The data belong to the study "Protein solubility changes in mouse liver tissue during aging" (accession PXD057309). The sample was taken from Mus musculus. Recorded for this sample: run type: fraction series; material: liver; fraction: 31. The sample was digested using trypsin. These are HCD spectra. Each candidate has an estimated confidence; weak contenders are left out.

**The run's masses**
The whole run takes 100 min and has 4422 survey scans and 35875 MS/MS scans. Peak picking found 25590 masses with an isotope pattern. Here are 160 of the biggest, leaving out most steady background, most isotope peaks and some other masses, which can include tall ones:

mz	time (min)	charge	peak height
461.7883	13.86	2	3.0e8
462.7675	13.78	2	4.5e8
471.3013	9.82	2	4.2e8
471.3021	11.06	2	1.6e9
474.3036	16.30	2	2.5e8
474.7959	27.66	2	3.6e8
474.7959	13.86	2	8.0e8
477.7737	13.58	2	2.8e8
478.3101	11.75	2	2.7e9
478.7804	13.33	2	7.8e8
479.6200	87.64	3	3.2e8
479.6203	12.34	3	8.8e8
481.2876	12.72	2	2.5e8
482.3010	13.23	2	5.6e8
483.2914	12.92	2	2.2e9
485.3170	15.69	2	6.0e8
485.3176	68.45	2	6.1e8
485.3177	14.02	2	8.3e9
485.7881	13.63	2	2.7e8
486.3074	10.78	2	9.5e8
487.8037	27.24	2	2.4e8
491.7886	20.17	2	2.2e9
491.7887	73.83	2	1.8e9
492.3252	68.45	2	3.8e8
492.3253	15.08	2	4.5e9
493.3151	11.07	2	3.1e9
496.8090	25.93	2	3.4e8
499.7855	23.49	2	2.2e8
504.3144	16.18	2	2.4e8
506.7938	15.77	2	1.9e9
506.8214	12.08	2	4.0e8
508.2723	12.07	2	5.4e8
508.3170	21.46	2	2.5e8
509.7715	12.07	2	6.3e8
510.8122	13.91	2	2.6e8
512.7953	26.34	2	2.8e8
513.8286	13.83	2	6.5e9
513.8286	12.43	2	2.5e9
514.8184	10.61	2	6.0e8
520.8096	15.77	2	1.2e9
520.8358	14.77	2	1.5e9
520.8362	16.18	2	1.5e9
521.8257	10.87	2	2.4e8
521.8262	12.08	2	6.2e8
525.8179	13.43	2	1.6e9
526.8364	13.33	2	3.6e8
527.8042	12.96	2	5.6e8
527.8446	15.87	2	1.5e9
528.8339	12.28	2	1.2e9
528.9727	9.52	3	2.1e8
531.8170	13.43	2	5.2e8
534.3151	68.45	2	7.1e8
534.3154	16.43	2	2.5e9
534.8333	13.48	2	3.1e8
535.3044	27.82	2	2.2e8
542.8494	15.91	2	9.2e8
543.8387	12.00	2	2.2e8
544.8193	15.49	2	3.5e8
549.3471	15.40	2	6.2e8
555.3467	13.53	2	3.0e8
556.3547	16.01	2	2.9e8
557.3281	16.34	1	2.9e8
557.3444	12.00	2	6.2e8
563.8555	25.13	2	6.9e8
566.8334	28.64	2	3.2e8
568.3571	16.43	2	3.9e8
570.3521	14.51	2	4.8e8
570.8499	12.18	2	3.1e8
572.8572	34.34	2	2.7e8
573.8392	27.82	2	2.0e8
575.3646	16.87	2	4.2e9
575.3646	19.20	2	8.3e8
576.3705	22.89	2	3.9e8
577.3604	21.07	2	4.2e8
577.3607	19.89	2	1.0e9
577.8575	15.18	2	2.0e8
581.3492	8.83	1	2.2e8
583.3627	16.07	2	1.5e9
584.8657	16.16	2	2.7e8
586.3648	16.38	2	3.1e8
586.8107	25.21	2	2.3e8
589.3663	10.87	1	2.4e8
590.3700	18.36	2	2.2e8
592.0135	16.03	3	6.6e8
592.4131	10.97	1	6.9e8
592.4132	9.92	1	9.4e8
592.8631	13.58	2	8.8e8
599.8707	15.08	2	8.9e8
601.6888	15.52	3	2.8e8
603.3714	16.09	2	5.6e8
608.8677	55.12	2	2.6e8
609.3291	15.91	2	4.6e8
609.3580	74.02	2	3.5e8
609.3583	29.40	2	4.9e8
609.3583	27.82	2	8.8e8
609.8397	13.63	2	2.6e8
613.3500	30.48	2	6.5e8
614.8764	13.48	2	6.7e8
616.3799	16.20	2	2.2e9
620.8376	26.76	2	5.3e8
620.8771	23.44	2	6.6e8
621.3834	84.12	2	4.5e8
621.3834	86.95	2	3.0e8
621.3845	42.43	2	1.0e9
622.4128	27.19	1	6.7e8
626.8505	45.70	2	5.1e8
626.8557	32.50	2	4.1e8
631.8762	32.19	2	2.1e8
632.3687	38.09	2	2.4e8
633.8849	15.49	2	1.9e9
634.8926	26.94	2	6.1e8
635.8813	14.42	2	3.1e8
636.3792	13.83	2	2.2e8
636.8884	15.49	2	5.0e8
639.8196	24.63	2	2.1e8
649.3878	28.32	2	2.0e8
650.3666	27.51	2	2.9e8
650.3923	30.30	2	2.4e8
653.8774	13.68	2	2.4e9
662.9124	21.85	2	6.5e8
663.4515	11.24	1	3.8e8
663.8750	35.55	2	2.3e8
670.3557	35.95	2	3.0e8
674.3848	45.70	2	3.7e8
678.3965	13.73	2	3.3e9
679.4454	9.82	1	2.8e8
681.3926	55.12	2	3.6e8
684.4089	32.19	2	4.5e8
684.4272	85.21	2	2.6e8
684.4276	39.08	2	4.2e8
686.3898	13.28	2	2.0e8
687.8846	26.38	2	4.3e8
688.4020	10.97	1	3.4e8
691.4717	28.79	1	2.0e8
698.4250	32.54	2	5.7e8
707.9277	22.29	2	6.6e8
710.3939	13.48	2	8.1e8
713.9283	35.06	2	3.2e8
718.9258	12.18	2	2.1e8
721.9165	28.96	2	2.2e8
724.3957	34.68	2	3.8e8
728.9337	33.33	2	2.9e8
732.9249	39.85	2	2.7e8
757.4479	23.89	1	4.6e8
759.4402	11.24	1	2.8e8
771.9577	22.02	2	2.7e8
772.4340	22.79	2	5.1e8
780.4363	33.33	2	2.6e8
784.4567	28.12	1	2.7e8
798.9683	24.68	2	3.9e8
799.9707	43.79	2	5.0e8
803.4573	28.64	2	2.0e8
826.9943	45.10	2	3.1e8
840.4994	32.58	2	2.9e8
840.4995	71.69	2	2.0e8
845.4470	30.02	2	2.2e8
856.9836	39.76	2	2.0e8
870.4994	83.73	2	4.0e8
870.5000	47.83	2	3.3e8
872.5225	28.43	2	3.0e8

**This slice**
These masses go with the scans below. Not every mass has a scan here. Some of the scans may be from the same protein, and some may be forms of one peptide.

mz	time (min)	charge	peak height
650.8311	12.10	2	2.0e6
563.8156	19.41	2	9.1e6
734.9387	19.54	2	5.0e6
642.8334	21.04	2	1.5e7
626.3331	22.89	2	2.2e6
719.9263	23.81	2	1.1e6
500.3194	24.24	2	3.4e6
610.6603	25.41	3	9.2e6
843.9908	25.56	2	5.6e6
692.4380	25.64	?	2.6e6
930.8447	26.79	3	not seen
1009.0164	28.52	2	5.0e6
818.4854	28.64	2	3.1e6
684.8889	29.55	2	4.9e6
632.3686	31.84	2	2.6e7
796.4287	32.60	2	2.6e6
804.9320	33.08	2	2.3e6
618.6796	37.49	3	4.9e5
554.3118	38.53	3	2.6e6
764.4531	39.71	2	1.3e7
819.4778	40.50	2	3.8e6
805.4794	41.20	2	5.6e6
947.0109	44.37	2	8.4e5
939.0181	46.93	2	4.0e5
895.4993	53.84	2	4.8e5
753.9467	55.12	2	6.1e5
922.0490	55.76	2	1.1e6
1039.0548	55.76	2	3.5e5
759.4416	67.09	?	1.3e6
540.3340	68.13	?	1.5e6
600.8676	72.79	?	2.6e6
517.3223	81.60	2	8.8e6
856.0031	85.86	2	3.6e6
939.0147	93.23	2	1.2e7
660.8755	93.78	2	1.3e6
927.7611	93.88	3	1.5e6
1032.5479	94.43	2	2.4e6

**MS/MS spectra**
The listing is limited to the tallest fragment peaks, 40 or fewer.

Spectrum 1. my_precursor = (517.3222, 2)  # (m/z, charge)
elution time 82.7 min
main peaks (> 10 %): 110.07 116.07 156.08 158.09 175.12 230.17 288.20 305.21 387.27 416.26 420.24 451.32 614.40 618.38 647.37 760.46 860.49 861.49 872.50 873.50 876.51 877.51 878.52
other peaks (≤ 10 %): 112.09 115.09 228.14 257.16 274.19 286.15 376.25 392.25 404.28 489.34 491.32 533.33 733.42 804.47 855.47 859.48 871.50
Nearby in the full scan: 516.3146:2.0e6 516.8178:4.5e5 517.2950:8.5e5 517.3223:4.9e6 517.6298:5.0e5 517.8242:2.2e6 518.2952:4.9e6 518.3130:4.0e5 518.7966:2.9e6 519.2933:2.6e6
Fragment ions: 175.12 -> y1 +R | 274.19 -> y2 +V | 387.27 -> y3 +L | 376.25 -> b1 +[TMTpro]-A | 647.37 -> b4 +AAE | 760.46 -> b5 +L | 158.09 -> y1-NH3 | 257.16 -> y2-NH3 | 112.09 -> immonium R-NH3 | 305.21 -> tag ion
Sequence: [TMTpro]-AAAELVR [low] / [TMTpro]-ALEAAVR [very low]

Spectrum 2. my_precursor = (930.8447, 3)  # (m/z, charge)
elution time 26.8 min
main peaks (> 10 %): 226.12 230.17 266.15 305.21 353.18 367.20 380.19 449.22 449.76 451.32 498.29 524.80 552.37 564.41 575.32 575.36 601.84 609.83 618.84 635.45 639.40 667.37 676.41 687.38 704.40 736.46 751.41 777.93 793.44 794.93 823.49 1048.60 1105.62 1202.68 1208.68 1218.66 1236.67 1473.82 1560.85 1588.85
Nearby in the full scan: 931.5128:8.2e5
Fragment ions: 451.32 -> y1 +K[TMTpro] | 552.37 -> y2 +T | 639.40 -> y3 +S | 736.46 -> y4 +P | 823.49 -> y5 +S | 1048.60 -> y7 +PQ | 524.80 -> y7^2 | 1105.62 -> y8 +G | 1202.68 -> y9 +P | 601.84 -> y9^2 | 777.93 -> y13^2 | 575.36 -> b2 +[TMTpro]-NR | 704.40 -> b3 +E | 449.76 -> b5^2 +PP | 498.29 -> b6^2 +P | 575.32 -> b8^2 +PG | 1236.67 -> b9 +S | 618.84 -> b9^2 | 667.37 -> b10^2 +P | 751.41 -> b12^2 +PA | 1588.85 -> b13 +S | 794.93 -> b13^2 | 687.38 -> b3-NH3 | 1218.66 -> b9-H2O | 609.83 -> b9-H2O^2 | 676.41 -> a3 | 1208.68 -> a9 | 1560.85 -> a13 | 226.12 -> PQ internal | 266.15 -> PPA internal | 353.18 -> SPPA internal | 380.19 -> PGPQ internal | 305.21 -> tag ion
Sequence: [TMTpro]-NREPPPPGSPPASPGPQSPSTK[TMTpro] [high]
From: Ral guanine nucleotide dissociation stimulator-like 3 (Rgl3, Q3UYI5)

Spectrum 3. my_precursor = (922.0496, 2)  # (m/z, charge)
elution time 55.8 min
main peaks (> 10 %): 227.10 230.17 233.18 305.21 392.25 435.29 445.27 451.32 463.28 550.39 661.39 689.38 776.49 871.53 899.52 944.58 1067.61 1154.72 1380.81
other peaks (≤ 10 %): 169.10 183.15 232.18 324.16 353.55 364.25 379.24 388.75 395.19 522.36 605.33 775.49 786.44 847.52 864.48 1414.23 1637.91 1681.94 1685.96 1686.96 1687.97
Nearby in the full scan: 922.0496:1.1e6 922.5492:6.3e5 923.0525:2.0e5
Fragment ions: 451.32 -> y1 +K[TMTpro] | 550.39 -> y2 +V | 776.49 -> y4 +PE | 847.52 -> y5 +A | 944.58 -> y6 +P | 1154.72 -> y8 +PL | 1380.81 -> y10 +PE | 392.25 -> b1 +[TMTpro]-S | 463.28 -> b2 +A | 689.38 -> b4 +PE | 786.44 -> b5 +P | 899.52 -> b6 +L | 1067.61 -> b8 +PA | 445.27 -> b2-H2O | 364.25 -> a1 | 435.29 -> a2 | 661.39 -> a4 | 871.53 -> a6 | 169.10 -> AP internal | 227.10 -> PE internal | 324.16 -> PEP internal | 379.24 -> PLPA internal | 395.19 -> APEP internal | 605.33 -> PEPLPA internal | 305.21 -> tag ion
Sequence: [TMTpro]-SAPEPLPAPEVK[TMTpro] [high]
From: AT-rich interactive domain-containing protein 5B (Arid5b, Q8BM75)

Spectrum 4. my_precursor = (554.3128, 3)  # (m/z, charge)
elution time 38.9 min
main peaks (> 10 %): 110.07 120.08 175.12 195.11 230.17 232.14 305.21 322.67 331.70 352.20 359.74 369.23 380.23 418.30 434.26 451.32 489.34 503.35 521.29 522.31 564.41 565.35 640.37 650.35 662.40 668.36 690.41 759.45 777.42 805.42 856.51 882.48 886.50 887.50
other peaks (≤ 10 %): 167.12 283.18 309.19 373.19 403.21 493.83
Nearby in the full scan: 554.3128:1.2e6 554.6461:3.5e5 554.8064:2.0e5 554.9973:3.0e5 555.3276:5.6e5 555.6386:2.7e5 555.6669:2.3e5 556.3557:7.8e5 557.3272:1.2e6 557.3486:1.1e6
Fragment ions: 175.12 -> y1 +R | 369.23 -> y3 +PP | 565.35 -> y5 +PV | 283.18 -> y5^2 | 662.40 -> y6 +P | 331.70 -> y6^2 | 759.45 -> y7 +P | 380.23 -> y7^2 | 856.51 -> y8 +P | 434.26 -> b1 +[TMTpro]-E | 521.29 -> b2 +S | 668.36 -> b3 +F | 805.42 -> b4 +H | 403.21 -> b4^2 | 352.20 -> y3-NH3 | 650.35 -> b3-H2O | 640.37 -> a3 | 777.42 -> a4 | 167.12 -> PP-CO internal | 195.11 -> PP internal | 110.07 -> immonium H | 120.08 -> immonium F | 305.21 -> tag ion
Sequence: [TMTpro]-ESFHPPPPVPPR [high]
From: Phosphoinositide 3-kinase adapter protein 1 (Pik3ap1, Q9EQ32)

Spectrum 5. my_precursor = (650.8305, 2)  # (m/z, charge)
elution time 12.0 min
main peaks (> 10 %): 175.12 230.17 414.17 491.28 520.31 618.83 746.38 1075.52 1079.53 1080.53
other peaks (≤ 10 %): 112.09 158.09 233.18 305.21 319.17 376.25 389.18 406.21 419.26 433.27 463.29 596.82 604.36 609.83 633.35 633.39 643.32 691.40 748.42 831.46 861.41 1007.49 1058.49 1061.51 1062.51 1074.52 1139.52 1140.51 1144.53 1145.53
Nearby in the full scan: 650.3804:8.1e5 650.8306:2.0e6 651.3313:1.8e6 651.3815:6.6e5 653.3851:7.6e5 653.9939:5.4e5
Fragment ions: 175.12 -> y1 +R | 319.17 -> y3 +GS | 406.21 -> y4 +S | 376.25 -> b1 +[TMTpro]-A | 491.28 -> b2 +D | 604.36 -> b3 +L | 691.40 -> b4 +S | 748.42 -> b5 +G | 158.09 -> y1-NH3 | 389.18 -> y4-NH3 | 746.38 -> y8-CH4SO | 861.41 -> y9-CH4SO | 831.46 -> b6-CH4SO | 463.29 -> a2 | 618.83 -> p-CH4SO^2 | 112.09 -> immonium R-NH3 | 305.21 -> tag ion
Sequence: [TMTpro]-ADLSGM[Oxidation]SGSR [high]
From: Leukocyte elastase inhibitor A (Serpinb1a, Q9D154) (or a close relative)

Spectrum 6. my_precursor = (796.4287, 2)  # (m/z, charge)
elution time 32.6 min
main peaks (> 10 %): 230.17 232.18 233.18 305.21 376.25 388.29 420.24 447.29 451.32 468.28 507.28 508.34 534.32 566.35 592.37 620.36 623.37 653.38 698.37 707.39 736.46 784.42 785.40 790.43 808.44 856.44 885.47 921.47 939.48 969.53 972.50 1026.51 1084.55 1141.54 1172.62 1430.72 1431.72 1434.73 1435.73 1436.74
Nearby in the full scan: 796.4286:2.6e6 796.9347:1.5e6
Fragment ions: 451.32 -> y1 +K[TMTpro] | 566.35 -> y2 +D | 653.38 -> y3 +S | 784.42 -> y4 +M | 885.47 -> y5 +T | 972.50 -> y6 +S | 1172.62 -> y8 +SI | 420.24 -> b1 +[TMTpro]-D | 507.28 -> b2 +S | 620.36 -> b3 +I | 707.39 -> b4 +S | 808.44 -> b5 +T | 939.48 -> b6 +M | 1026.51 -> b7 +S | 1141.54 -> b8 +D | 790.43 -> b5-H2O | 921.47 -> b6-H2O | 592.37 -> a3 | 305.21 -> tag ion
Sequence: [TMTpro]-DSISTMSDK[TMTpro] [high]
From: Motile sperm domain-containing protein 2 (Mospd2, Q9CWP6)

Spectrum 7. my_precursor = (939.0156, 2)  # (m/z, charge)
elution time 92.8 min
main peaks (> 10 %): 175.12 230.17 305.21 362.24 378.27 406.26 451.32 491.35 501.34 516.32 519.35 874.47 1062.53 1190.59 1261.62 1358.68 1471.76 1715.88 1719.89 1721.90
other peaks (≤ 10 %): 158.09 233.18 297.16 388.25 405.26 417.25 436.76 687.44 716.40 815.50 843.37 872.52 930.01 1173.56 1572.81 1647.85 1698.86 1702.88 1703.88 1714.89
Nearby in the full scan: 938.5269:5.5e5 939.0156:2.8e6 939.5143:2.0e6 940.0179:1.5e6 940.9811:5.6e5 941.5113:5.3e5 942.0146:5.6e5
Fragment ions: 175.12 -> y1 +R | 417.25 -> y3 +LE | 516.32 -> y4 +V | 716.40 -> y6 +AE | 874.47 -> y8 +GT | 1062.53 -> y10 +GM | 1190.59 -> y11 +Q | 1261.62 -> y12 +A | 1358.68 -> y13 +P | 1471.76 -> y14 +L | 406.26 -> b1 +[TMTpro]-T | 519.35 -> b2 +L | 687.44 -> b4 +PA | 815.50 -> b5 +Q | 872.52 -> b6 +G | 158.09 -> y1-NH3 | 1173.56 -> y11-NH3 | 501.34 -> b2-H2O | 378.27 -> a1 | 491.35 -> a2 | 930.01 -> p-H2O^2 | 297.16 -> PAQ internal | 305.21 -> tag ion
Sequence: [TMTpro]-TLPAQGMGTAEVLER [high]
From: Sphingosine-1-phosphate lyase 1 (Sgpl1, Q8R0X7)

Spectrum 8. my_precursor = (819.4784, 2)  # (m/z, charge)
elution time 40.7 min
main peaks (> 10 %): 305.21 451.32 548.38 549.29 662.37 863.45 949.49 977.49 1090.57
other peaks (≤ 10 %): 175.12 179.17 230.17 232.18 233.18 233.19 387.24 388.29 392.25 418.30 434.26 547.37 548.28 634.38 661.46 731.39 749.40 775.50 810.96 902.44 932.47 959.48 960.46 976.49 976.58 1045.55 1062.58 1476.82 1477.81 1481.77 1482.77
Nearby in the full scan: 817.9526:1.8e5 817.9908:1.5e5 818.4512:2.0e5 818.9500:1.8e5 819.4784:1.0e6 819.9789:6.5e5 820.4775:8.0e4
Fragment ions: 451.32 -> y1 +K[TMTpro] | 548.38 -> y2 +P | 661.46 -> y3 +I | 775.50 -> y4 +N | 976.58 -> y6 +SN | 434.26 -> b1 +[TMTpro]-E | 549.29 -> b2 +D | 662.37 -> b3 +I | 749.40 -> b4 +S | 863.45 -> b5 +N | 977.49 -> b6 +N | 1090.57 -> b7 +I | 731.39 -> b4-H2O | 959.48 -> b6-H2O | 960.46 -> b6-NH3 | 634.38 -> a3 | 949.49 -> a6 | 1062.58 -> a7 | 810.96 -> p-NH3^2 | 305.21 -> tag ion
Sequence: [TMTpro]-EDISNNIPK[TMTpro] [high]
From: MKI67 FHA domain-interacting nucleolar phosphoprotein (Nifk, Q91VE6)

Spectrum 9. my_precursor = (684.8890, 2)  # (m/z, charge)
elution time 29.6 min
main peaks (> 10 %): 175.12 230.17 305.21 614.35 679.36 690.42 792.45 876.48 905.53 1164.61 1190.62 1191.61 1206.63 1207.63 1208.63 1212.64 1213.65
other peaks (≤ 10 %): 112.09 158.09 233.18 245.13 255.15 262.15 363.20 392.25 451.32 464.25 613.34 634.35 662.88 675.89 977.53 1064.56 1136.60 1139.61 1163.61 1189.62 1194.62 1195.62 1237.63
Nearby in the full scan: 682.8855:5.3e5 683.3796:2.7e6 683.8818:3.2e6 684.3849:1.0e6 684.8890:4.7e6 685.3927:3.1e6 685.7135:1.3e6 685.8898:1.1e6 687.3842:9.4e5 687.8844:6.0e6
Fragment ions: 175.12 -> y1 +R | 262.15 -> y2 +S | 363.20 -> y3 +T | 464.25 -> y4 +T | 690.42 -> y6 +LL | 876.48 -> y8 +GE | 977.53 -> y9 +T | 392.25 -> b1 +[TMTpro]-S | 679.36 -> b4 +TGE | 792.45 -> b5 +L | 905.53 -> b6 +L | 158.09 -> y1-NH3 | 245.13 -> y2-NH3 | 675.89 -> p-H2O^2 | 112.09 -> immonium R-NH3 | 305.21 -> tag ion
Sequence: [TMTpro]-STGELLTTSR [high]
From: Evolutionarily conserved signaling intermediate in Toll pathway, mitochondrial (Ecsit, Q9QZH6)

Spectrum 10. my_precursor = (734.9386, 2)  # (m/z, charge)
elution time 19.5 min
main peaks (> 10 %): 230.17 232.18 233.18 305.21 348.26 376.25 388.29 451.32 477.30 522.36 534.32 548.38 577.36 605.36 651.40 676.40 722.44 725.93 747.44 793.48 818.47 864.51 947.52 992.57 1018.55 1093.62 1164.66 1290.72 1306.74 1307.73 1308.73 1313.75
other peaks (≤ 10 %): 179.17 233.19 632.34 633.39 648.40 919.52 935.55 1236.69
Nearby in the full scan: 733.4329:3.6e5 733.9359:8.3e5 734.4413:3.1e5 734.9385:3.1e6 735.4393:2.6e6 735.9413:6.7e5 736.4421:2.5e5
Fragment ions: 451.32 -> y1 +K[TMTpro] | 522.36 -> y2 +A | 651.40 -> y3 +E | 722.44 -> y4 +A | 793.48 -> y5 +A | 864.51 -> y6 +A | 935.55 -> y7 +A | 992.57 -> y8 +G | 1093.62 -> y9 +T | 376.25 -> b1 +[TMTpro]-A | 477.30 -> b2 +T | 534.32 -> b3 +G | 605.36 -> b4 +A | 676.40 -> b5 +A | 747.44 -> b6 +A | 818.47 -> b7 +A | 947.52 -> b8 +E | 1018.55 -> b9 +A | 633.39 -> y3-H2O | 348.26 -> a1 | 577.36 -> a4 | 648.40 -> a5 | 919.52 -> a8 | 725.93 -> p-H2O^2 | 305.21 -> tag ion
Sequence: [TMTpro]-ATGAAAAEAK[TMTpro] [high]
From: ATP-binding cassette sub-family F member 1 (Abcf1, Q6P542)

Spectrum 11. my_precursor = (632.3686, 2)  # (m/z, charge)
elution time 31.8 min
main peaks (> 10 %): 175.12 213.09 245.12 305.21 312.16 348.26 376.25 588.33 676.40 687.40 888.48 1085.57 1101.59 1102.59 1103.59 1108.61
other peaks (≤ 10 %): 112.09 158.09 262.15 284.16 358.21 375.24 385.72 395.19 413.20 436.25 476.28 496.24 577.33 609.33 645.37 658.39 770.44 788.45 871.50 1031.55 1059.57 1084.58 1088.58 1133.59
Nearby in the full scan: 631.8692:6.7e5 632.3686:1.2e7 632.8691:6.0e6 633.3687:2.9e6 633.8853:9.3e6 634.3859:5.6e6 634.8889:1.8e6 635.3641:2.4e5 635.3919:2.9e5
Fragment ions: 175.12 -> y1 +R | 262.15 -> y2 +S | 375.24 -> y3 +L | 476.28 -> y4 +T | 577.33 -> y5 +T | 676.40 -> y6 +V | 888.48 -> y8 +PD | 376.25 -> b1 +[TMTpro]-A | 588.33 -> b3 +PD | 687.40 -> b4 +V | 788.45 -> b5 +T | 158.09 -> y1-NH3 | 245.12 -> y2-NH3 | 358.21 -> y3-NH3 | 658.39 -> y6-H2O | 770.44 -> b5-H2O | 348.26 -> a1 | 213.09 -> PD internal | 312.16 -> PDV internal | 413.20 -> PDVT internal | 112.09 -> immonium R-NH3 | 305.21 -> tag ion
Sequence: [TMTpro]-APDVTTLSR [high]
From: Nicastrin (Ncstn, P57716)

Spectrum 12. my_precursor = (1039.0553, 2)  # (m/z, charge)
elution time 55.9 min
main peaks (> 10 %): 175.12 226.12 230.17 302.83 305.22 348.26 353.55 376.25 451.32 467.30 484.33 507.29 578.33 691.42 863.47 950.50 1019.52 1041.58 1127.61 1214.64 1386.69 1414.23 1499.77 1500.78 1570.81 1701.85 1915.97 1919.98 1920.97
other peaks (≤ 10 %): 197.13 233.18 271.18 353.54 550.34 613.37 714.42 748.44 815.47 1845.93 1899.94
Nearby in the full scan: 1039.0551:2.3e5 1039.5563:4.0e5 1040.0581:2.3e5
Fragment ions: 175.12 -> y1 +R | 484.33 -> y4 +PVL | 613.37 -> y5 +E | 714.42 -> y6 +T | 815.47 -> y7 +T | 1127.61 -> y10 +SPQ | 1214.64 -> y11 +S | 1386.69 -> y13 +GD | 1499.77 -> y14 +L | 1570.81 -> y15 +A | 1701.85 -> y16 +M | 376.25 -> b1 +[TMTpro]-A | 507.29 -> b2 +M | 578.33 -> b3 +A | 691.42 -> b4 +L | 748.44 -> b5 +G | 863.47 -> b6 +D | 950.50 -> b7 +S | 271.18 -> y2-NH3 | 467.30 -> y4-NH3 | 1019.52 -> b8-H2O | 348.26 -> a1 | 550.34 -> a3 | 197.13 -> PV internal | 226.12 -> PQ internal | 305.22 -> tag ion | 1500.78 -> y14 M+1
Sequence: [TMTpro]-AMALGDSSPQTTEPVLR [high]
From: Z-DNA-binding protein 1 (Zbp1, Q9QY24)

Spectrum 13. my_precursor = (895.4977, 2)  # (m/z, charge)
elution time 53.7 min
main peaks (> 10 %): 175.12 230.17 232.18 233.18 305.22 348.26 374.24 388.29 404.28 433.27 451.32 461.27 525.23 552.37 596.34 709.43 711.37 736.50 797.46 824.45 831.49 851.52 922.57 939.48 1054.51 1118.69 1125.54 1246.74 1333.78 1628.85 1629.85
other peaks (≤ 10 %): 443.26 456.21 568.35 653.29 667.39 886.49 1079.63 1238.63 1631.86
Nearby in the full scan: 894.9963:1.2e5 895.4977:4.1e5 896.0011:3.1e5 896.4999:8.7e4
Fragment ions: 451.32 -> y1 +K[TMTpro] | 552.37 -> y2 +T | 736.50 -> y4 +AI | 851.52 -> y5 +D | 1079.63 -> y7 +ID | 433.27 -> b1 +[TMTpro]-Q | 596.34 -> b2 +Y | 711.37 -> b3 +D | 824.45 -> b4 +I | 939.48 -> b5 +D | 1054.51 -> b6 +D | 1125.54 -> b7 +A | 1238.63 -> b8 +I | 568.35 -> a2 | 886.49 -> p-H2O^2 | 305.22 -> tag ion
Sequence: [TMTpro]-QYDIDDAITK[TMTpro] [high]
From: Plectin (Plec, Q9QXS1)

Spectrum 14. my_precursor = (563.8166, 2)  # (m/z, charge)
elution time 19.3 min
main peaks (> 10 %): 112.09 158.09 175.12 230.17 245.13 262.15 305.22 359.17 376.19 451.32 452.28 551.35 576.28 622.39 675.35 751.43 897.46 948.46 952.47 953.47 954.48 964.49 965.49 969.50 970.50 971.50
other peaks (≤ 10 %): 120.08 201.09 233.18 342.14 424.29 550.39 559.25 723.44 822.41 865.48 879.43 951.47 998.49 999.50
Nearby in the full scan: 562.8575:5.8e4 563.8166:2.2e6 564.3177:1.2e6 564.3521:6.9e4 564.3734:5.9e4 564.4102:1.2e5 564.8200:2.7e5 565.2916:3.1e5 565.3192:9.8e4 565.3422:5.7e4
Fragment ions: 175.12 -> y1 +R | 262.15 -> y2 +S | 376.19 -> y3 +N | 576.28 -> y5 +AE | 675.35 -> y6 +V | 452.28 -> b1 +[TMTpro]-F | 551.35 -> b2 +V | 622.39 -> b3 +A | 751.43 -> b4 +E | 865.48 -> b5 +N | 158.09 -> y1-NH3 | 245.13 -> y2-NH3 | 359.17 -> y3-NH3 | 559.25 -> y5-NH3 | 424.29 -> a1 | 723.44 -> a4 | 112.09 -> immonium R-NH3 | 120.08 -> immonium F | 305.22 -> tag ion
Sequence: [TMTpro]-FVAENSR [high]
From: Queuosine 5'-phosphate N-glycosylase/hydrolase (QNG1, G3X8U3)

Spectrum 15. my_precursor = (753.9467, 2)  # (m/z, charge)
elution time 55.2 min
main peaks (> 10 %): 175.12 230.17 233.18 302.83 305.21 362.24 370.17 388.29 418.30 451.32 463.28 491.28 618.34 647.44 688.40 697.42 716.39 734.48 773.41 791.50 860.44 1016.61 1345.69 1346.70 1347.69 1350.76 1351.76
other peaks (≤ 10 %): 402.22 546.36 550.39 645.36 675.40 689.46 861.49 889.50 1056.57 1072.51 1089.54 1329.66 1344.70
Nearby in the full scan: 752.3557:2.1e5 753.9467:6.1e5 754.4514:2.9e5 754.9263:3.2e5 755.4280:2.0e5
Fragment ions: 451.32 -> y1 +K[TMTpro] | 550.39 -> y2 +V | 647.44 -> y3 +P | 734.48 -> y4 +S | 791.50 -> y5 +G | 1016.61 -> y8 +PGA | 362.24 -> b1 +[TMTpro]-G | 491.28 -> b2 +E | 645.36 -> b4 +PG | 716.39 -> b5 +A | 773.41 -> b6 +G | 860.44 -> b7 +S | 1056.57 -> b9 +PV | 463.28 -> a2 | 688.40 -> a5 | 370.17 -> PGAGS internal | 305.21 -> tag ion
Sequence: [TMTpro]-GEPGAGSPVK[TMTpro] [high]
From: 5-oxoprolinase (Oplah, Q8K010)

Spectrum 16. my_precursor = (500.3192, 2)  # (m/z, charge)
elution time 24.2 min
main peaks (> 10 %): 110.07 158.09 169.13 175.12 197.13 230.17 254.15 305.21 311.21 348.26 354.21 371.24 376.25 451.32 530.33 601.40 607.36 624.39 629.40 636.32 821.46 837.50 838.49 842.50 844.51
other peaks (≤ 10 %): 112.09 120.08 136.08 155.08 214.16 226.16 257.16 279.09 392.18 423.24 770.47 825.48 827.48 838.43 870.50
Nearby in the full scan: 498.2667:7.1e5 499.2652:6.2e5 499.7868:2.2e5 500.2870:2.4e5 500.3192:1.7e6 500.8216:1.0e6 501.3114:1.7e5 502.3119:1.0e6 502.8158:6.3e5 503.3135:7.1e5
Fragment ions: 175.12 -> y1 +R | 371.24 -> y3 +PV | 624.39 -> y6 +PGV | 376.25 -> b1 +[TMTpro]-A | 530.33 -> b3 +PG | 629.40 -> b4 +V | 158.09 -> y1-NH3 | 257.16 -> y2-NH3 | 354.21 -> y3-NH3 | 607.36 -> y6-NH3 | 348.26 -> a1 | 601.40 -> a4 | 254.15 -> PGV internal | 112.09 -> immonium R-NH3 | 305.21 -> tag ion
Sequence: [TMTpro]-APGVPVR [fairly high]
From: Immunoglobulin lambda variable 2 (P01728)

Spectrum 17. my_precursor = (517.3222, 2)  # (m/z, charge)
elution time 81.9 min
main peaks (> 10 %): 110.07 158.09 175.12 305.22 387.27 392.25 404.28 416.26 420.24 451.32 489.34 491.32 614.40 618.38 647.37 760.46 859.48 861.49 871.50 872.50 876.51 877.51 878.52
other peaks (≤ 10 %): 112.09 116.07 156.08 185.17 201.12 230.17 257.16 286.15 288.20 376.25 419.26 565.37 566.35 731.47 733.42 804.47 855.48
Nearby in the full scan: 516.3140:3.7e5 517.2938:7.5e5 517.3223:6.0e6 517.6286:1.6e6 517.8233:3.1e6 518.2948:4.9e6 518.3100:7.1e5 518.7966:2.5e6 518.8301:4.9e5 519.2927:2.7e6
Fragment ions: 175.12 -> y1 +R | 387.27 -> y3 +LV | 376.25 -> b1 +[TMTpro]-A | 647.37 -> b4 +AAE | 760.46 -> b5 +L | 158.09 -> y1-NH3 | 257.16 -> y2-NH3 | 112.09 -> immonium R-NH3 | 305.22 -> tag ion
Sequence: [TMTpro]-AAAELVR [low] / [TMTpro]-ALEAAVR [very low]

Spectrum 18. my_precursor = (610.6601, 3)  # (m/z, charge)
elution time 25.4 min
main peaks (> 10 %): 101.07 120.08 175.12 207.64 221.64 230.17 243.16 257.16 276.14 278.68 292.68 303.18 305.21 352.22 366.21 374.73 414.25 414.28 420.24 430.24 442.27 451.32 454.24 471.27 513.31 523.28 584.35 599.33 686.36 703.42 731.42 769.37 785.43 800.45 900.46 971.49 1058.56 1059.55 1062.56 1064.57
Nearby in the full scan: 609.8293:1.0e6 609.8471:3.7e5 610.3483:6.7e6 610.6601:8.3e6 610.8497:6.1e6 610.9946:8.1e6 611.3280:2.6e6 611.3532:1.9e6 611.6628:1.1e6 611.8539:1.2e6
Fragment ions: 175.12 -> y1 +R | 414.25 -> y4 +PAA | 471.27 -> y5 +G | 599.33 -> y6 +Q | 686.36 -> y7 +S | 785.43 -> y8 +V | 900.46 -> y9 +D | 971.49 -> y10 +A | 442.27 -> b1 +[TMTpro]-H | 221.64 -> b1^2 | 513.31 -> b2 +A | 257.16 -> b2^2 | 584.35 -> b3 +A | 292.68 -> b3^2 | 731.42 -> b4 +F | 366.21 -> b4^2 | 430.24 -> b5^2 +Q | 523.28 -> b7^2 +AD | 454.24 -> y5-NH3 | 414.28 -> a1 | 703.42 -> a4 | 276.14 -> FQ internal | 101.07 -> immonium Q | 120.08 -> immonium F | 305.21 -> tag ion
Sequence: [TMTpro]-HAAFQADVSQGPAAR [high]
From: (3R)-3-hydroxyacyl-CoA dehydrogenase (Hsd17b8, P50171)

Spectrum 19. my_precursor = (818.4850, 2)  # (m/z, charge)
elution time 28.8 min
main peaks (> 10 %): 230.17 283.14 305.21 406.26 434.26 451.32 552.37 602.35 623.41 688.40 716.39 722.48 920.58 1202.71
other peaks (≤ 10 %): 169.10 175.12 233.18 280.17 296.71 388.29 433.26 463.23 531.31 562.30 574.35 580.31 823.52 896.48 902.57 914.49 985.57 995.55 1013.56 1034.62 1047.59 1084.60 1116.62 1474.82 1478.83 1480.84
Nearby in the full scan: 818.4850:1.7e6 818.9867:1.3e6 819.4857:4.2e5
Fragment ions: 451.32 -> y1 +K[TMTpro] | 552.37 -> y2 +T | 623.41 -> y3 +A | 722.48 -> y4 +V | 823.52 -> y5 +T | 920.58 -> y6 +P | 1034.62 -> y7 +N | 1202.71 -> y9 +PA | 434.26 -> b1 +[TMTpro]-E | 531.31 -> b2 +P | 602.35 -> b3 +A | 716.39 -> b4 +N | 914.49 -> b6 +PT | 1013.56 -> b7 +V | 1084.60 -> b8 +A | 902.57 -> y6-H2O | 896.48 -> b6-H2O | 995.55 -> b7-H2O | 406.26 -> a1 | 574.35 -> a3 | 688.40 -> a4 | 985.57 -> a7 | 169.10 -> PA internal | 283.14 -> PAN internal | 580.31 -> PANPTV internal | 305.21 -> tag ion
Sequence: [TMTpro]-EPANPTVATK[TMTpro] [high]
From: Cyclin-dependent kinase 7 (Cdk7, Q03147)

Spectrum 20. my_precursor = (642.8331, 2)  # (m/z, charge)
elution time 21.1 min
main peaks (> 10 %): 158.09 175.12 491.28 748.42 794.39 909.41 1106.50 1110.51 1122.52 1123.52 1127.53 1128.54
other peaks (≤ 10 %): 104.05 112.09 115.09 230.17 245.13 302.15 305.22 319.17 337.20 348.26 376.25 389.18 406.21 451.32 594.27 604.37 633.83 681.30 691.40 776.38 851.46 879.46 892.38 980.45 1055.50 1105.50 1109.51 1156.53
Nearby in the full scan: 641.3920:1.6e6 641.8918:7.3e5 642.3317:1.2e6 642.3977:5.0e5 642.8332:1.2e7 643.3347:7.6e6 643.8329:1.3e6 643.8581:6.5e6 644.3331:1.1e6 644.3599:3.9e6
Relative to scan 5, this peptide measures about 15.99 Da lighter. Shared peaks include that scan's b1, b2, b3, b4, b5, y1, y3 and y4.
Fragment ions: 175.12 -> y1 +R | 319.17 -> y3 +GS | 406.21 -> y4 +S | 594.27 -> y6 +GM | 681.30 -> y7 +S | 794.39 -> y8 +L | 909.41 -> y9 +D | 376.25 -> b1 +[TMTpro]-A | 491.28 -> b2 +D | 604.37 -> b3 +L | 691.40 -> b4 +S | 748.42 -> b5 +G | 879.46 -> b6 +M | 158.09 -> y1-NH3 | 245.13 -> y2-NH3 | 302.15 -> y3-NH3 | 389.18 -> y4-NH3 | 776.38 -> y8-H2O | 892.38 -> y9-NH3 | 348.26 -> a1 | 851.46 -> a6 | 633.83 -> p-H2O^2 | 104.05 -> immonium M | 112.09 -> immonium R-NH3 | 305.22 -> tag ion
Sequence: [TMTpro]-ADLSGMSGSR [high]
From: Leukocyte elastase inhibitor A (Serpinb1a, Q9D154) (or a close relative)

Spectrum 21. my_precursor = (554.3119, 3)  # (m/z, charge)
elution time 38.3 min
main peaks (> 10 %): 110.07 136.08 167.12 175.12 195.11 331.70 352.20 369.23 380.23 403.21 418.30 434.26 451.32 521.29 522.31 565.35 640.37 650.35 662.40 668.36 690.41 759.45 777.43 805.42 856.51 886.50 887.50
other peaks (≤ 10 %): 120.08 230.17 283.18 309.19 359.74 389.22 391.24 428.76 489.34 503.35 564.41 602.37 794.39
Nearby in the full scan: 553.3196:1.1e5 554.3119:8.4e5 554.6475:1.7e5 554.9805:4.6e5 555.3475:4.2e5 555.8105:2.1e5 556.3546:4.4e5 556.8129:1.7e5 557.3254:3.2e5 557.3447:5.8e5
Same precursor as scan 4. Shared peaks include scan 4's y3, y5, y5^2, y6, y6^2, y7, y7^2 and y8.
Fragment ions: 175.12 -> y1 +R | 369.23 -> y3 +PP | 565.35 -> y5 +PV | 283.18 -> y5^2 | 662.40 -> y6 +P | 331.70 -> y6^2 | 759.45 -> y7 +P | 380.23 -> y7^2 | 856.51 -> y8 +P | 428.76 -> y8^2 | 434.26 -> b1 +[TMTpro]-E | 521.29 -> b2 +S | 668.36 -> b3 +F | 805.42 -> b4 +H | 403.21 -> b4^2 | 352.20 -> y3-NH3 | 650.35 -> b3-H2O | 640.37 -> a3 | 777.43 -> a4 | 167.12 -> PP-CO internal | 195.11 -> PP internal | 391.24 -> PPPV internal | 110.07 -> immonium H | 120.08 -> immonium F
Sequence: [TMTpro]-ESFHPPPPVPPR [high]
From: Phosphoinositide 3-kinase adapter protein 1 (Pik3ap1, Q9EQ32)

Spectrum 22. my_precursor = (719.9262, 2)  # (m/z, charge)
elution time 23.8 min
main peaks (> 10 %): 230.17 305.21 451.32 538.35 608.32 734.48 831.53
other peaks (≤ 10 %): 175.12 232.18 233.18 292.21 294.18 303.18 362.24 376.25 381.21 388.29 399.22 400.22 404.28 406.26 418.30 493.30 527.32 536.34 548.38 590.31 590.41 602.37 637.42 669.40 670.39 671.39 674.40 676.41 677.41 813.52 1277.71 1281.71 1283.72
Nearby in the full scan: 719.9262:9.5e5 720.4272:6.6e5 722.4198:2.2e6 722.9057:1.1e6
Fragment ions: 451.32 -> y1 +K[TMTpro] | 538.35 -> y2 +S | 637.42 -> y3 +V | 734.48 -> y4 +P | 831.53 -> y5 +P | 406.26 -> b1 +[TMTpro]-T | 493.30 -> b2 +S | 608.32 -> b3 +D | 813.52 -> y5-H2O | 590.31 -> b3-H2O | 294.18 -> PPV internal | 381.21 -> PPVS internal | 305.21 -> tag ion
Sequence: [TMTpro]-TSDPPVSK[TMTpro] [high]
From: Glutamine and serine-rich protein 1 (Qser1, A0A338P6K9)

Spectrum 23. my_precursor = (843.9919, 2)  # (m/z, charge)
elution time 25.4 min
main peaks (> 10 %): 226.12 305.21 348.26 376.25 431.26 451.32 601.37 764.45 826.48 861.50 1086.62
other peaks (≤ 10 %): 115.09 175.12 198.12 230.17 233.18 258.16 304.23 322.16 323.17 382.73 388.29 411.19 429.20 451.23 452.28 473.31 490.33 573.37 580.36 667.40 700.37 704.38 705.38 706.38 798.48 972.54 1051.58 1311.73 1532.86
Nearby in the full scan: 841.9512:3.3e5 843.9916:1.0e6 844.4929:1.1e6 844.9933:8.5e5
Fragment ions: 451.32 -> y1 +K[TMTpro] | 580.36 -> y2 +E | 667.40 -> y3 +S | 764.45 -> y4 +P | 861.50 -> y5 +P | 431.26 -> y5^2 | 1086.62 -> y7 +PQ | 1311.73 -> y9 +PQ | 376.25 -> b1 +[TMTpro]-A | 473.31 -> b2 +P | 601.37 -> b3 +Q | 826.48 -> b5 +PQ | 972.54 -> y6-NH3 | 348.26 -> a1 | 573.37 -> a3 | 798.48 -> a5 | 198.12 -> PQ-CO internal | 226.12 -> PQ internal | 323.17 -> PQP internal | 411.19 -> PPSE internal | 451.23 -> PQPQ internal | 305.21 -> tag ion
Sequence: [TMTpro]-APQPQPPSEK[TMTpro] [high]
From: Conserved oligomeric Golgi complex subunit 1 (Cog1, Q9Z160)

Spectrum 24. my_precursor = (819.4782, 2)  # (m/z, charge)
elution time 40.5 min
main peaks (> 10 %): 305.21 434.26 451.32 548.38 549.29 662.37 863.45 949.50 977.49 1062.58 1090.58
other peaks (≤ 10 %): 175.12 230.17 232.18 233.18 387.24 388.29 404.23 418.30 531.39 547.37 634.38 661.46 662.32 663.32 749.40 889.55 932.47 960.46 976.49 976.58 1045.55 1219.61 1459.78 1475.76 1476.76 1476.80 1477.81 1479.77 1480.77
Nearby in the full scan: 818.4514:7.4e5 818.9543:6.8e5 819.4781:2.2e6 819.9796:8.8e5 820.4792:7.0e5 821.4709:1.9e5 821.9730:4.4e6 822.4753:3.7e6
Same precursor as scan 8 and at about the same time. Recurring here: scan 8's b4, b5, b6, b7, y1, y2, y3 and y6.
Fragment ions: 451.32 -> y1 +K[TMTpro] | 548.38 -> y2 +P | 661.46 -> y3 +I | 889.55 -> y5 +NN | 976.58 -> y6 +S | 434.26 -> b1 +[TMTpro]-E | 549.29 -> b2 +D | 662.37 -> b3 +I | 749.40 -> b4 +S | 863.45 -> b5 +N | 977.49 -> b6 +N | 1090.58 -> b7 +I | 960.46 -> b6-NH3 | 634.38 -> a3 | 949.50 -> a6 | 1062.58 -> a7 | 305.21 -> tag ion
Sequence: [TMTpro]-EDISNNIPK[TMTpro] [high]
From: MKI67 FHA domain-interacting nucleolar phosphoprotein (Nifk, Q91VE6)

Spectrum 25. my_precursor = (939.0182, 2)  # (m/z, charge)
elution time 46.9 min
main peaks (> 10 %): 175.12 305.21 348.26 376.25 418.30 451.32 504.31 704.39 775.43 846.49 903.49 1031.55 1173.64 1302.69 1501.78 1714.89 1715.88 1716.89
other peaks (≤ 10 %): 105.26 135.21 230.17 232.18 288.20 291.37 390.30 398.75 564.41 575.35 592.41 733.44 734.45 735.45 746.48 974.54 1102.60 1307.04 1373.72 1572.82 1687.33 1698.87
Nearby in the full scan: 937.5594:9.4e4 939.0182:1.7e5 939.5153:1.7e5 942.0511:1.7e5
Fragment ions: 175.12 -> y1 +R | 288.20 -> y2 +L | 846.49 -> y7 | 974.54 -> y8 +Q | 1102.60 -> y9 +Q | 1173.64 -> y10 +A | 1302.69 -> y11 +E | 1373.72 -> y12 +A | 1501.78 -> y13 +Q | 376.25 -> b1 +[TMTpro]-A | 504.31 -> b2 +Q | 575.35 -> b3 +A | 704.39 -> b4 +E | 775.43 -> b5 +A | 903.49 -> b6 +Q | 1031.55 -> b7 +Q | 348.26 -> a1 | 305.21 -> tag ion
Sequence: [TMTpro]-AQAEAQQPVFNTLR [high]
From: Plectin (Plec, Q9QXS1)

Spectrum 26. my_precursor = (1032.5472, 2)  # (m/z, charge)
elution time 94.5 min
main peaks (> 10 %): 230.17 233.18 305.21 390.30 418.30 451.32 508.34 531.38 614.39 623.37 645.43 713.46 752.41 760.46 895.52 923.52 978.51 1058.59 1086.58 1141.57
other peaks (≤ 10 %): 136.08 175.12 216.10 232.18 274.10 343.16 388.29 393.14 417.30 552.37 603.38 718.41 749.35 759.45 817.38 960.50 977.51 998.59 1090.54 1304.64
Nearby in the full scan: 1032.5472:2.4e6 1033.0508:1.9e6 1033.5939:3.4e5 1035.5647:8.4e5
Fragment ions: 451.32 -> y1 +K[TMTpro] | 508.34 -> y2 +G | 623.37 -> y3 +D | 752.41 -> y4 +E | 978.51 -> y6 +PE | 1141.57 -> y7 +Y | 1304.64 -> y8 +Y | 418.30 -> b1 +[TMTpro]-I | 531.38 -> b2 +I | 645.43 -> b3 +N | 760.46 -> b4 +D | 923.52 -> b5 +Y | 1086.58 -> b6 +Y | 960.50 -> y6-H2O | 390.30 -> a1 | 895.52 -> a5 | 1058.59 -> a6 | 343.16 -> IND internal | 393.14 -> NDY internal | 136.08 -> immonium Y | 305.21 -> tag ion
Sequence: [TMTpro]-IINDYYPEEDGK[TMTpro] [high]
From: Eukaryotic translation initiation factor 3 subunit B (Eif3b, Q8JZQ9)

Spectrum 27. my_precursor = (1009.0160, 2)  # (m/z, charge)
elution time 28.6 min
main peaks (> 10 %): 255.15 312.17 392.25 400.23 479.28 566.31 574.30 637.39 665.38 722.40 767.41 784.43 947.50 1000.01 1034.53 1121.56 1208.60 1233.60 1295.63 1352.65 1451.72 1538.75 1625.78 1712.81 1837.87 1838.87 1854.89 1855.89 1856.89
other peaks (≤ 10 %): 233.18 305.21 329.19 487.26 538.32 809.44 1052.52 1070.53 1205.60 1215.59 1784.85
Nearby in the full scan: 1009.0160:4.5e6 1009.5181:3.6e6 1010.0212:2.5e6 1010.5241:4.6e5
Fragment ions: 329.19 -> y3 +GPR | 400.23 -> y4 +A | 487.26 -> y5 +S | 574.30 -> y6 +S | 784.43 -> y8 +PI | 947.50 -> y9 +Y | 1034.53 -> y10 +S | 1121.56 -> y11 +S | 1208.60 -> y12 +S | 1295.63 -> y13 +S | 1352.65 -> y14 +G | 1451.72 -> y15 +V | 1538.75 -> y16 +S | 1625.78 -> y17 +S | 392.25 -> b1 +[TMTpro]-S | 479.28 -> b2 +S | 566.31 -> b3 +S | 665.38 -> b4 +V | 722.40 -> b5 +G | 809.44 -> b6 +S | 1070.53 -> b9 +SSS | 1233.60 -> b10 +Y | 255.15 -> y2-NH3 | 312.17 -> y3-NH3 | 767.41 -> y8-NH3 | 1052.52 -> b9-H2O | 1215.59 -> b10-H2O | 538.32 -> a3 | 637.39 -> a4 | 1205.60 -> a10 | 1000.01 -> p-H2O^2 | 305.21 -> tag ion
Sequence: [TMTpro]-SSSVGSSSSYPISSAGPR [high]
From: Plectin (Plec, Q9QXS1)

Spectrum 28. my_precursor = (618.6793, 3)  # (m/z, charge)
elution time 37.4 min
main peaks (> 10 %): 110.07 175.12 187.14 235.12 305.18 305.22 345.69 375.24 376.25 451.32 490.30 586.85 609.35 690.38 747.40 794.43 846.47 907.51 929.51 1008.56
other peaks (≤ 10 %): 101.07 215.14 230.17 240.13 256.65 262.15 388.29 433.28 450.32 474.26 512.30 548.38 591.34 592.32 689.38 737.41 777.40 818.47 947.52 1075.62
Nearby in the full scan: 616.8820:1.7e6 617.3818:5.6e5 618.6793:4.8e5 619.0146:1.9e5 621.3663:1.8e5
Fragment ions: 175.12 -> y1 +R | 262.15 -> y2 +S | 375.24 -> y3 +L | 512.30 -> y4 +H | 256.65 -> y4^2 | 609.35 -> y5 +P | 305.18 -> y5^2 | 737.41 -> y6 +Q | 794.43 -> y7 +G | 907.51 -> y8 +L | 1008.56 -> y9 +T | 376.25 -> b1 +[TMTpro]-A | 433.28 -> b2 +G | 490.30 -> b3 +G | 690.38 -> b5 +EA | 747.40 -> b6 +G | 846.47 -> b7 +V | 947.52 -> b8 +T | 592.32 -> y5-NH3 | 777.40 -> y7-NH3 | 929.51 -> b8-H2O | 818.47 -> a7 | 187.14 -> TL-CO internal | 215.14 -> TL internal | 235.12 -> PH internal | 101.07 -> immonium Q | 110.07 -> immonium H | 305.22 -> tag ion
Sequence: [TMTpro]-AGGEAGVTLGQPHLSR [high]
From: Eukaryotic translation initiation factor 2 subunit 3, Y-linked (Eif2s3y, Q9Z0N2)

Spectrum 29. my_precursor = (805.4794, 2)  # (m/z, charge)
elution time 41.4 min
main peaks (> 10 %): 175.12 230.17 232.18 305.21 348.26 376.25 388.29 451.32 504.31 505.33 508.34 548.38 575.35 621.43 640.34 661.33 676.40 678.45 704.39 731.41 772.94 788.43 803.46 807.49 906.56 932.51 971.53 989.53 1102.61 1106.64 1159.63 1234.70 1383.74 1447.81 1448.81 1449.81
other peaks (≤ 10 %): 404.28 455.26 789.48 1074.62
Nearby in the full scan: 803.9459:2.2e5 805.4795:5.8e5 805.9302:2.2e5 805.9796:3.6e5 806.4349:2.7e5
Fragment ions: 451.32 -> y1 +K[TMTpro] | 508.34 -> y2 +G | 621.43 -> y3 +L | 678.45 -> y4 +G | 807.49 -> y5 +E | 906.56 -> y6 +V | 1106.64 -> y8 +AE | 1234.70 -> y9 +Q | 376.25 -> b1 +[TMTpro]-A | 504.31 -> b2 +Q | 575.35 -> b3 +A | 704.39 -> b4 +E | 803.46 -> b5 +V | 932.51 -> b6 +E | 989.53 -> b7 +G | 1102.61 -> b8 +L | 1159.63 -> b9 +G | 789.48 -> y5-H2O | 348.26 -> a1 | 676.40 -> a4 | 1074.62 -> a8 | 305.21 -> tag ion
Sequence: [TMTpro]-AQAEVEGLGK[TMTpro] [high]
From: Plectin (Plec, Q9QXS1)

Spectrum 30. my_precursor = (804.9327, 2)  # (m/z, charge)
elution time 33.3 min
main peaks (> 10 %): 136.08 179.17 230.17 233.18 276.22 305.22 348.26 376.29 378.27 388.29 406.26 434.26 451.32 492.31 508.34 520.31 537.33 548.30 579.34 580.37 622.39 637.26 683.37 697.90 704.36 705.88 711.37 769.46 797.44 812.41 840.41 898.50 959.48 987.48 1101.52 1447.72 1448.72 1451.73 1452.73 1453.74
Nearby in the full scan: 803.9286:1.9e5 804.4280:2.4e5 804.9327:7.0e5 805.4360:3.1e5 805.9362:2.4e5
Fragment ions: 451.32 -> y1 +K[TMTpro] | 508.34 -> y2 +G | 622.39 -> y3 +N | 769.46 -> y4 +F | 898.50 -> y5 +E | 434.26 -> b1 +[TMTpro]-E | 548.30 -> b2 +N | 711.37 -> b3 +Y | 840.41 -> b4 +E | 987.48 -> b5 +F | 1101.52 -> b6 +N | 406.26 -> a1 | 520.31 -> a2 | 683.37 -> a3 | 812.41 -> a4 | 959.48 -> a5 | 136.08 -> immonium Y | 305.22 -> tag ion
Sequence: [TMTpro]-ENYEFNGK[TMTpro] [high]
From: Long-chain fatty acid transport protein 2 (Slc27a2, O35488)

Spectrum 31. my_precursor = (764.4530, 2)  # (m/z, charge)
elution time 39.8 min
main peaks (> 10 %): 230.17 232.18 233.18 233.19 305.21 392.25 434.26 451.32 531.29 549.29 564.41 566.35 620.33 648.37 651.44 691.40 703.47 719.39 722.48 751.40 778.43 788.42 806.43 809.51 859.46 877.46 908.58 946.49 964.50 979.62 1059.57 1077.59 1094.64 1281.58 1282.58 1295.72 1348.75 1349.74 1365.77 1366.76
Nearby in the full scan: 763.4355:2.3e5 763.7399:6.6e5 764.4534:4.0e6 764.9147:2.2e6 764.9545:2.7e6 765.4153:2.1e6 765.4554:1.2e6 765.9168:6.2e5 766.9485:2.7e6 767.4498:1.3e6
Fragment ions: 451.32 -> y1 +K[TMTpro] | 564.41 -> y2 +L | 651.44 -> y3 +S | 722.48 -> y4 +A | 809.51 -> y5 +S | 908.58 -> y6 +V | 979.62 -> y7 +A | 1094.64 -> y8 +D | 434.26 -> b1 +[TMTpro]-E | 549.29 -> b2 +D | 620.33 -> b3 +A | 719.39 -> b4 +V | 806.43 -> b5 +S | 877.46 -> b6 +A | 964.50 -> b7 +S | 1077.59 -> b8 +L | 788.42 -> b5-H2O | 859.46 -> b6-H2O | 946.49 -> b7-H2O | 1059.57 -> b8-H2O | 691.40 -> a4 | 778.43 -> a5 | 305.21 -> tag ion
Sequence: [TMTpro]-EDAVSASLK[TMTpro] [high]
From: Lumican (Lum, P51885)

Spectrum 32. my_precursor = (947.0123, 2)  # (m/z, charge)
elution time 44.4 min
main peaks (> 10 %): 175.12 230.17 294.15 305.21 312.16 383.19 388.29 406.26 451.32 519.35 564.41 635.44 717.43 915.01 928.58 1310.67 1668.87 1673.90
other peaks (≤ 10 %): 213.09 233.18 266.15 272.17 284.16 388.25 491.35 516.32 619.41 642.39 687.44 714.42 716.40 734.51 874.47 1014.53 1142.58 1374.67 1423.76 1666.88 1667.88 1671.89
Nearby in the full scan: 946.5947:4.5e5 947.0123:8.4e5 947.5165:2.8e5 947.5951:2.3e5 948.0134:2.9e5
Relative to scan 7, the neutral mass is about 15.99 Da heavier. Recurring here: scan 7's b1, b2, b4, y1, y4, y6 and y8. Shifted by that mass: that scan's y13 to 1374.67.
Fragment ions: 175.12 -> y1 +R | 516.32 -> y4 +VLE | 716.40 -> y6 +AE | 874.47 -> y8 +GT | 1374.67 -> y13 | 406.26 -> b1 +[TMTpro]-T | 519.35 -> b2 +L | 687.44 -> b4 +PA | 1014.53 -> y10-CH4SO | 1142.58 -> y11-CH4SO | 1310.67 -> y13-CH4SO | 1423.76 -> y14-CH4SO | 491.35 -> a2 | 915.01 -> p-CH4SO^2 | 305.21 -> tag ion
Sequence: [TMTpro]-TLPAQGM[Oxidation]GTAEVLER [fairly high]
From: Sphingosine-1-phosphate lyase 1 (Sgpl1, Q8R0X7)

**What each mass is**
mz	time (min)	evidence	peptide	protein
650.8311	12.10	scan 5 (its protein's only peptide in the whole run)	[TMTpro]-ADLSGM[Oxidation]SGSR	Serpinb1a (or a close relative) (rests on one peptide)
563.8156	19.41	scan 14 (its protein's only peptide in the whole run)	[TMTpro]-FVAENSR	QNG1 (rests on one peptide)
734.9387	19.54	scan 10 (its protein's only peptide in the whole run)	[TMTpro]-ATGAAAAEAK[TMTpro]	Abcf1 (rests on one peptide)
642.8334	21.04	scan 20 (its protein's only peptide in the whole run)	[TMTpro]-ADLSGMSGSR	Serpinb1a (or a close relative) (rests on one peptide)
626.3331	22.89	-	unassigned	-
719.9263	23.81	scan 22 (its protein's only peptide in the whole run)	[TMTpro]-TSDPPVSK[TMTpro]	Qser1 (rests on one peptide)
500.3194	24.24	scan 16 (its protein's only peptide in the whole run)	[TMTpro]-APGVPVR	Immunoglobulin lambda variable 2 (P01728) (rests on one peptide)
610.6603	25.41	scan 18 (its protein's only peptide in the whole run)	[TMTpro]-HAAFQADVSQGPAAR	Hsd17b8 (rests on one peptide)
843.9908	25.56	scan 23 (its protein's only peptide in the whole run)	[TMTpro]-APQPQPPSEK[TMTpro]	Cog1 (rests on one peptide)
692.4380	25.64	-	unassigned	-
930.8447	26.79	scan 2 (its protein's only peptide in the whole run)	[TMTpro]-NREPPPPGSPPASPGPQSPSTK[TMTpro]	Rgl3 (rests on one peptide)
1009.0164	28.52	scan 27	[TMTpro]-SSSVGSSSSYPISSAGPR	Plec
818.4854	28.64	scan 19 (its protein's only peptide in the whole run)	[TMTpro]-EPANPTVATK[TMTpro]	Cdk7 (rests on one peptide)
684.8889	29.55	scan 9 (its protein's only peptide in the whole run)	[TMTpro]-STGELLTTSR	Ecsit (rests on one peptide)
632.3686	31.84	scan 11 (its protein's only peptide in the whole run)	[TMTpro]-APDVTTLSR	Ncstn (rests on one peptide)
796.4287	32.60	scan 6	[TMTpro]-DSISTMSDK[TMTpro]	Mospd2
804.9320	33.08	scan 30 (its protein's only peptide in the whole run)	[TMTpro]-ENYEFNGK[TMTpro]	Slc27a2 (rests on one peptide)
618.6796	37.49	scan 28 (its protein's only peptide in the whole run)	[TMTpro]-AGGEAGVTLGQPHLSR	Eif2s3y (rests on one peptide)
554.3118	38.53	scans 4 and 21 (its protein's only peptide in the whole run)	[TMTpro]-ESFHPPPPVPPR	Pik3ap1 (rests on one peptide)
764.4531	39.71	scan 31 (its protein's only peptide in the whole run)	[TMTpro]-EDAVSASLK[TMTpro]	Lum (rests on one peptide)
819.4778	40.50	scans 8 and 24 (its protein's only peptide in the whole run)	[TMTpro]-EDISNNIPK[TMTpro]	Nifk (rests on one peptide)
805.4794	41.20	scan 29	[TMTpro]-AQAEVEGLGK[TMTpro]	Plec
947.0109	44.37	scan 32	[TMTpro]-TLPAQGM[Oxidation]GTAEVLER	Sgpl1
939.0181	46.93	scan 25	[TMTpro]-AQAEAQQPVFNTLR	Plec
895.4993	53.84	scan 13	[TMTpro]-QYDIDDAITK[TMTpro]	Plec
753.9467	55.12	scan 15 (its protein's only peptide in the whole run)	[TMTpro]-GEPGAGSPVK[TMTpro]	Oplah (rests on one peptide)
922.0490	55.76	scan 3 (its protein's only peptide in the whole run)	[TMTpro]-SAPEPLPAPEVK[TMTpro]	Arid5b (rests on one peptide)
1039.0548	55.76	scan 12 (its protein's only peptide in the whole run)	[TMTpro]-AMALGDSSPQTTEPVLR	Zbp1 (rests on one peptide)
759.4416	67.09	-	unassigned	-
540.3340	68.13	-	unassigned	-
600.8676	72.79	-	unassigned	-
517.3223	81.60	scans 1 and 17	[TMTpro]-AAAELVR (uncertain)	-
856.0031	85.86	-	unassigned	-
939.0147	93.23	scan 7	[TMTpro]-TLPAQGMGTAEVLER	Sgpl1
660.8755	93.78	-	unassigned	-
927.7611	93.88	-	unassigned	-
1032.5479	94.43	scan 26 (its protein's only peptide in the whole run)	[TMTpro]-IINDYYPEEDGK[TMTpro]	Eif3b (rests on one peptide)

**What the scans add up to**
- Scans 13, 25, 27 and 29: 4 peptides of Plectin (Plec, Q9QXS1). These scans cover residues 1174-1183, 1282-1295, 4346-4355 and 4391-4408 of its 4691 residues.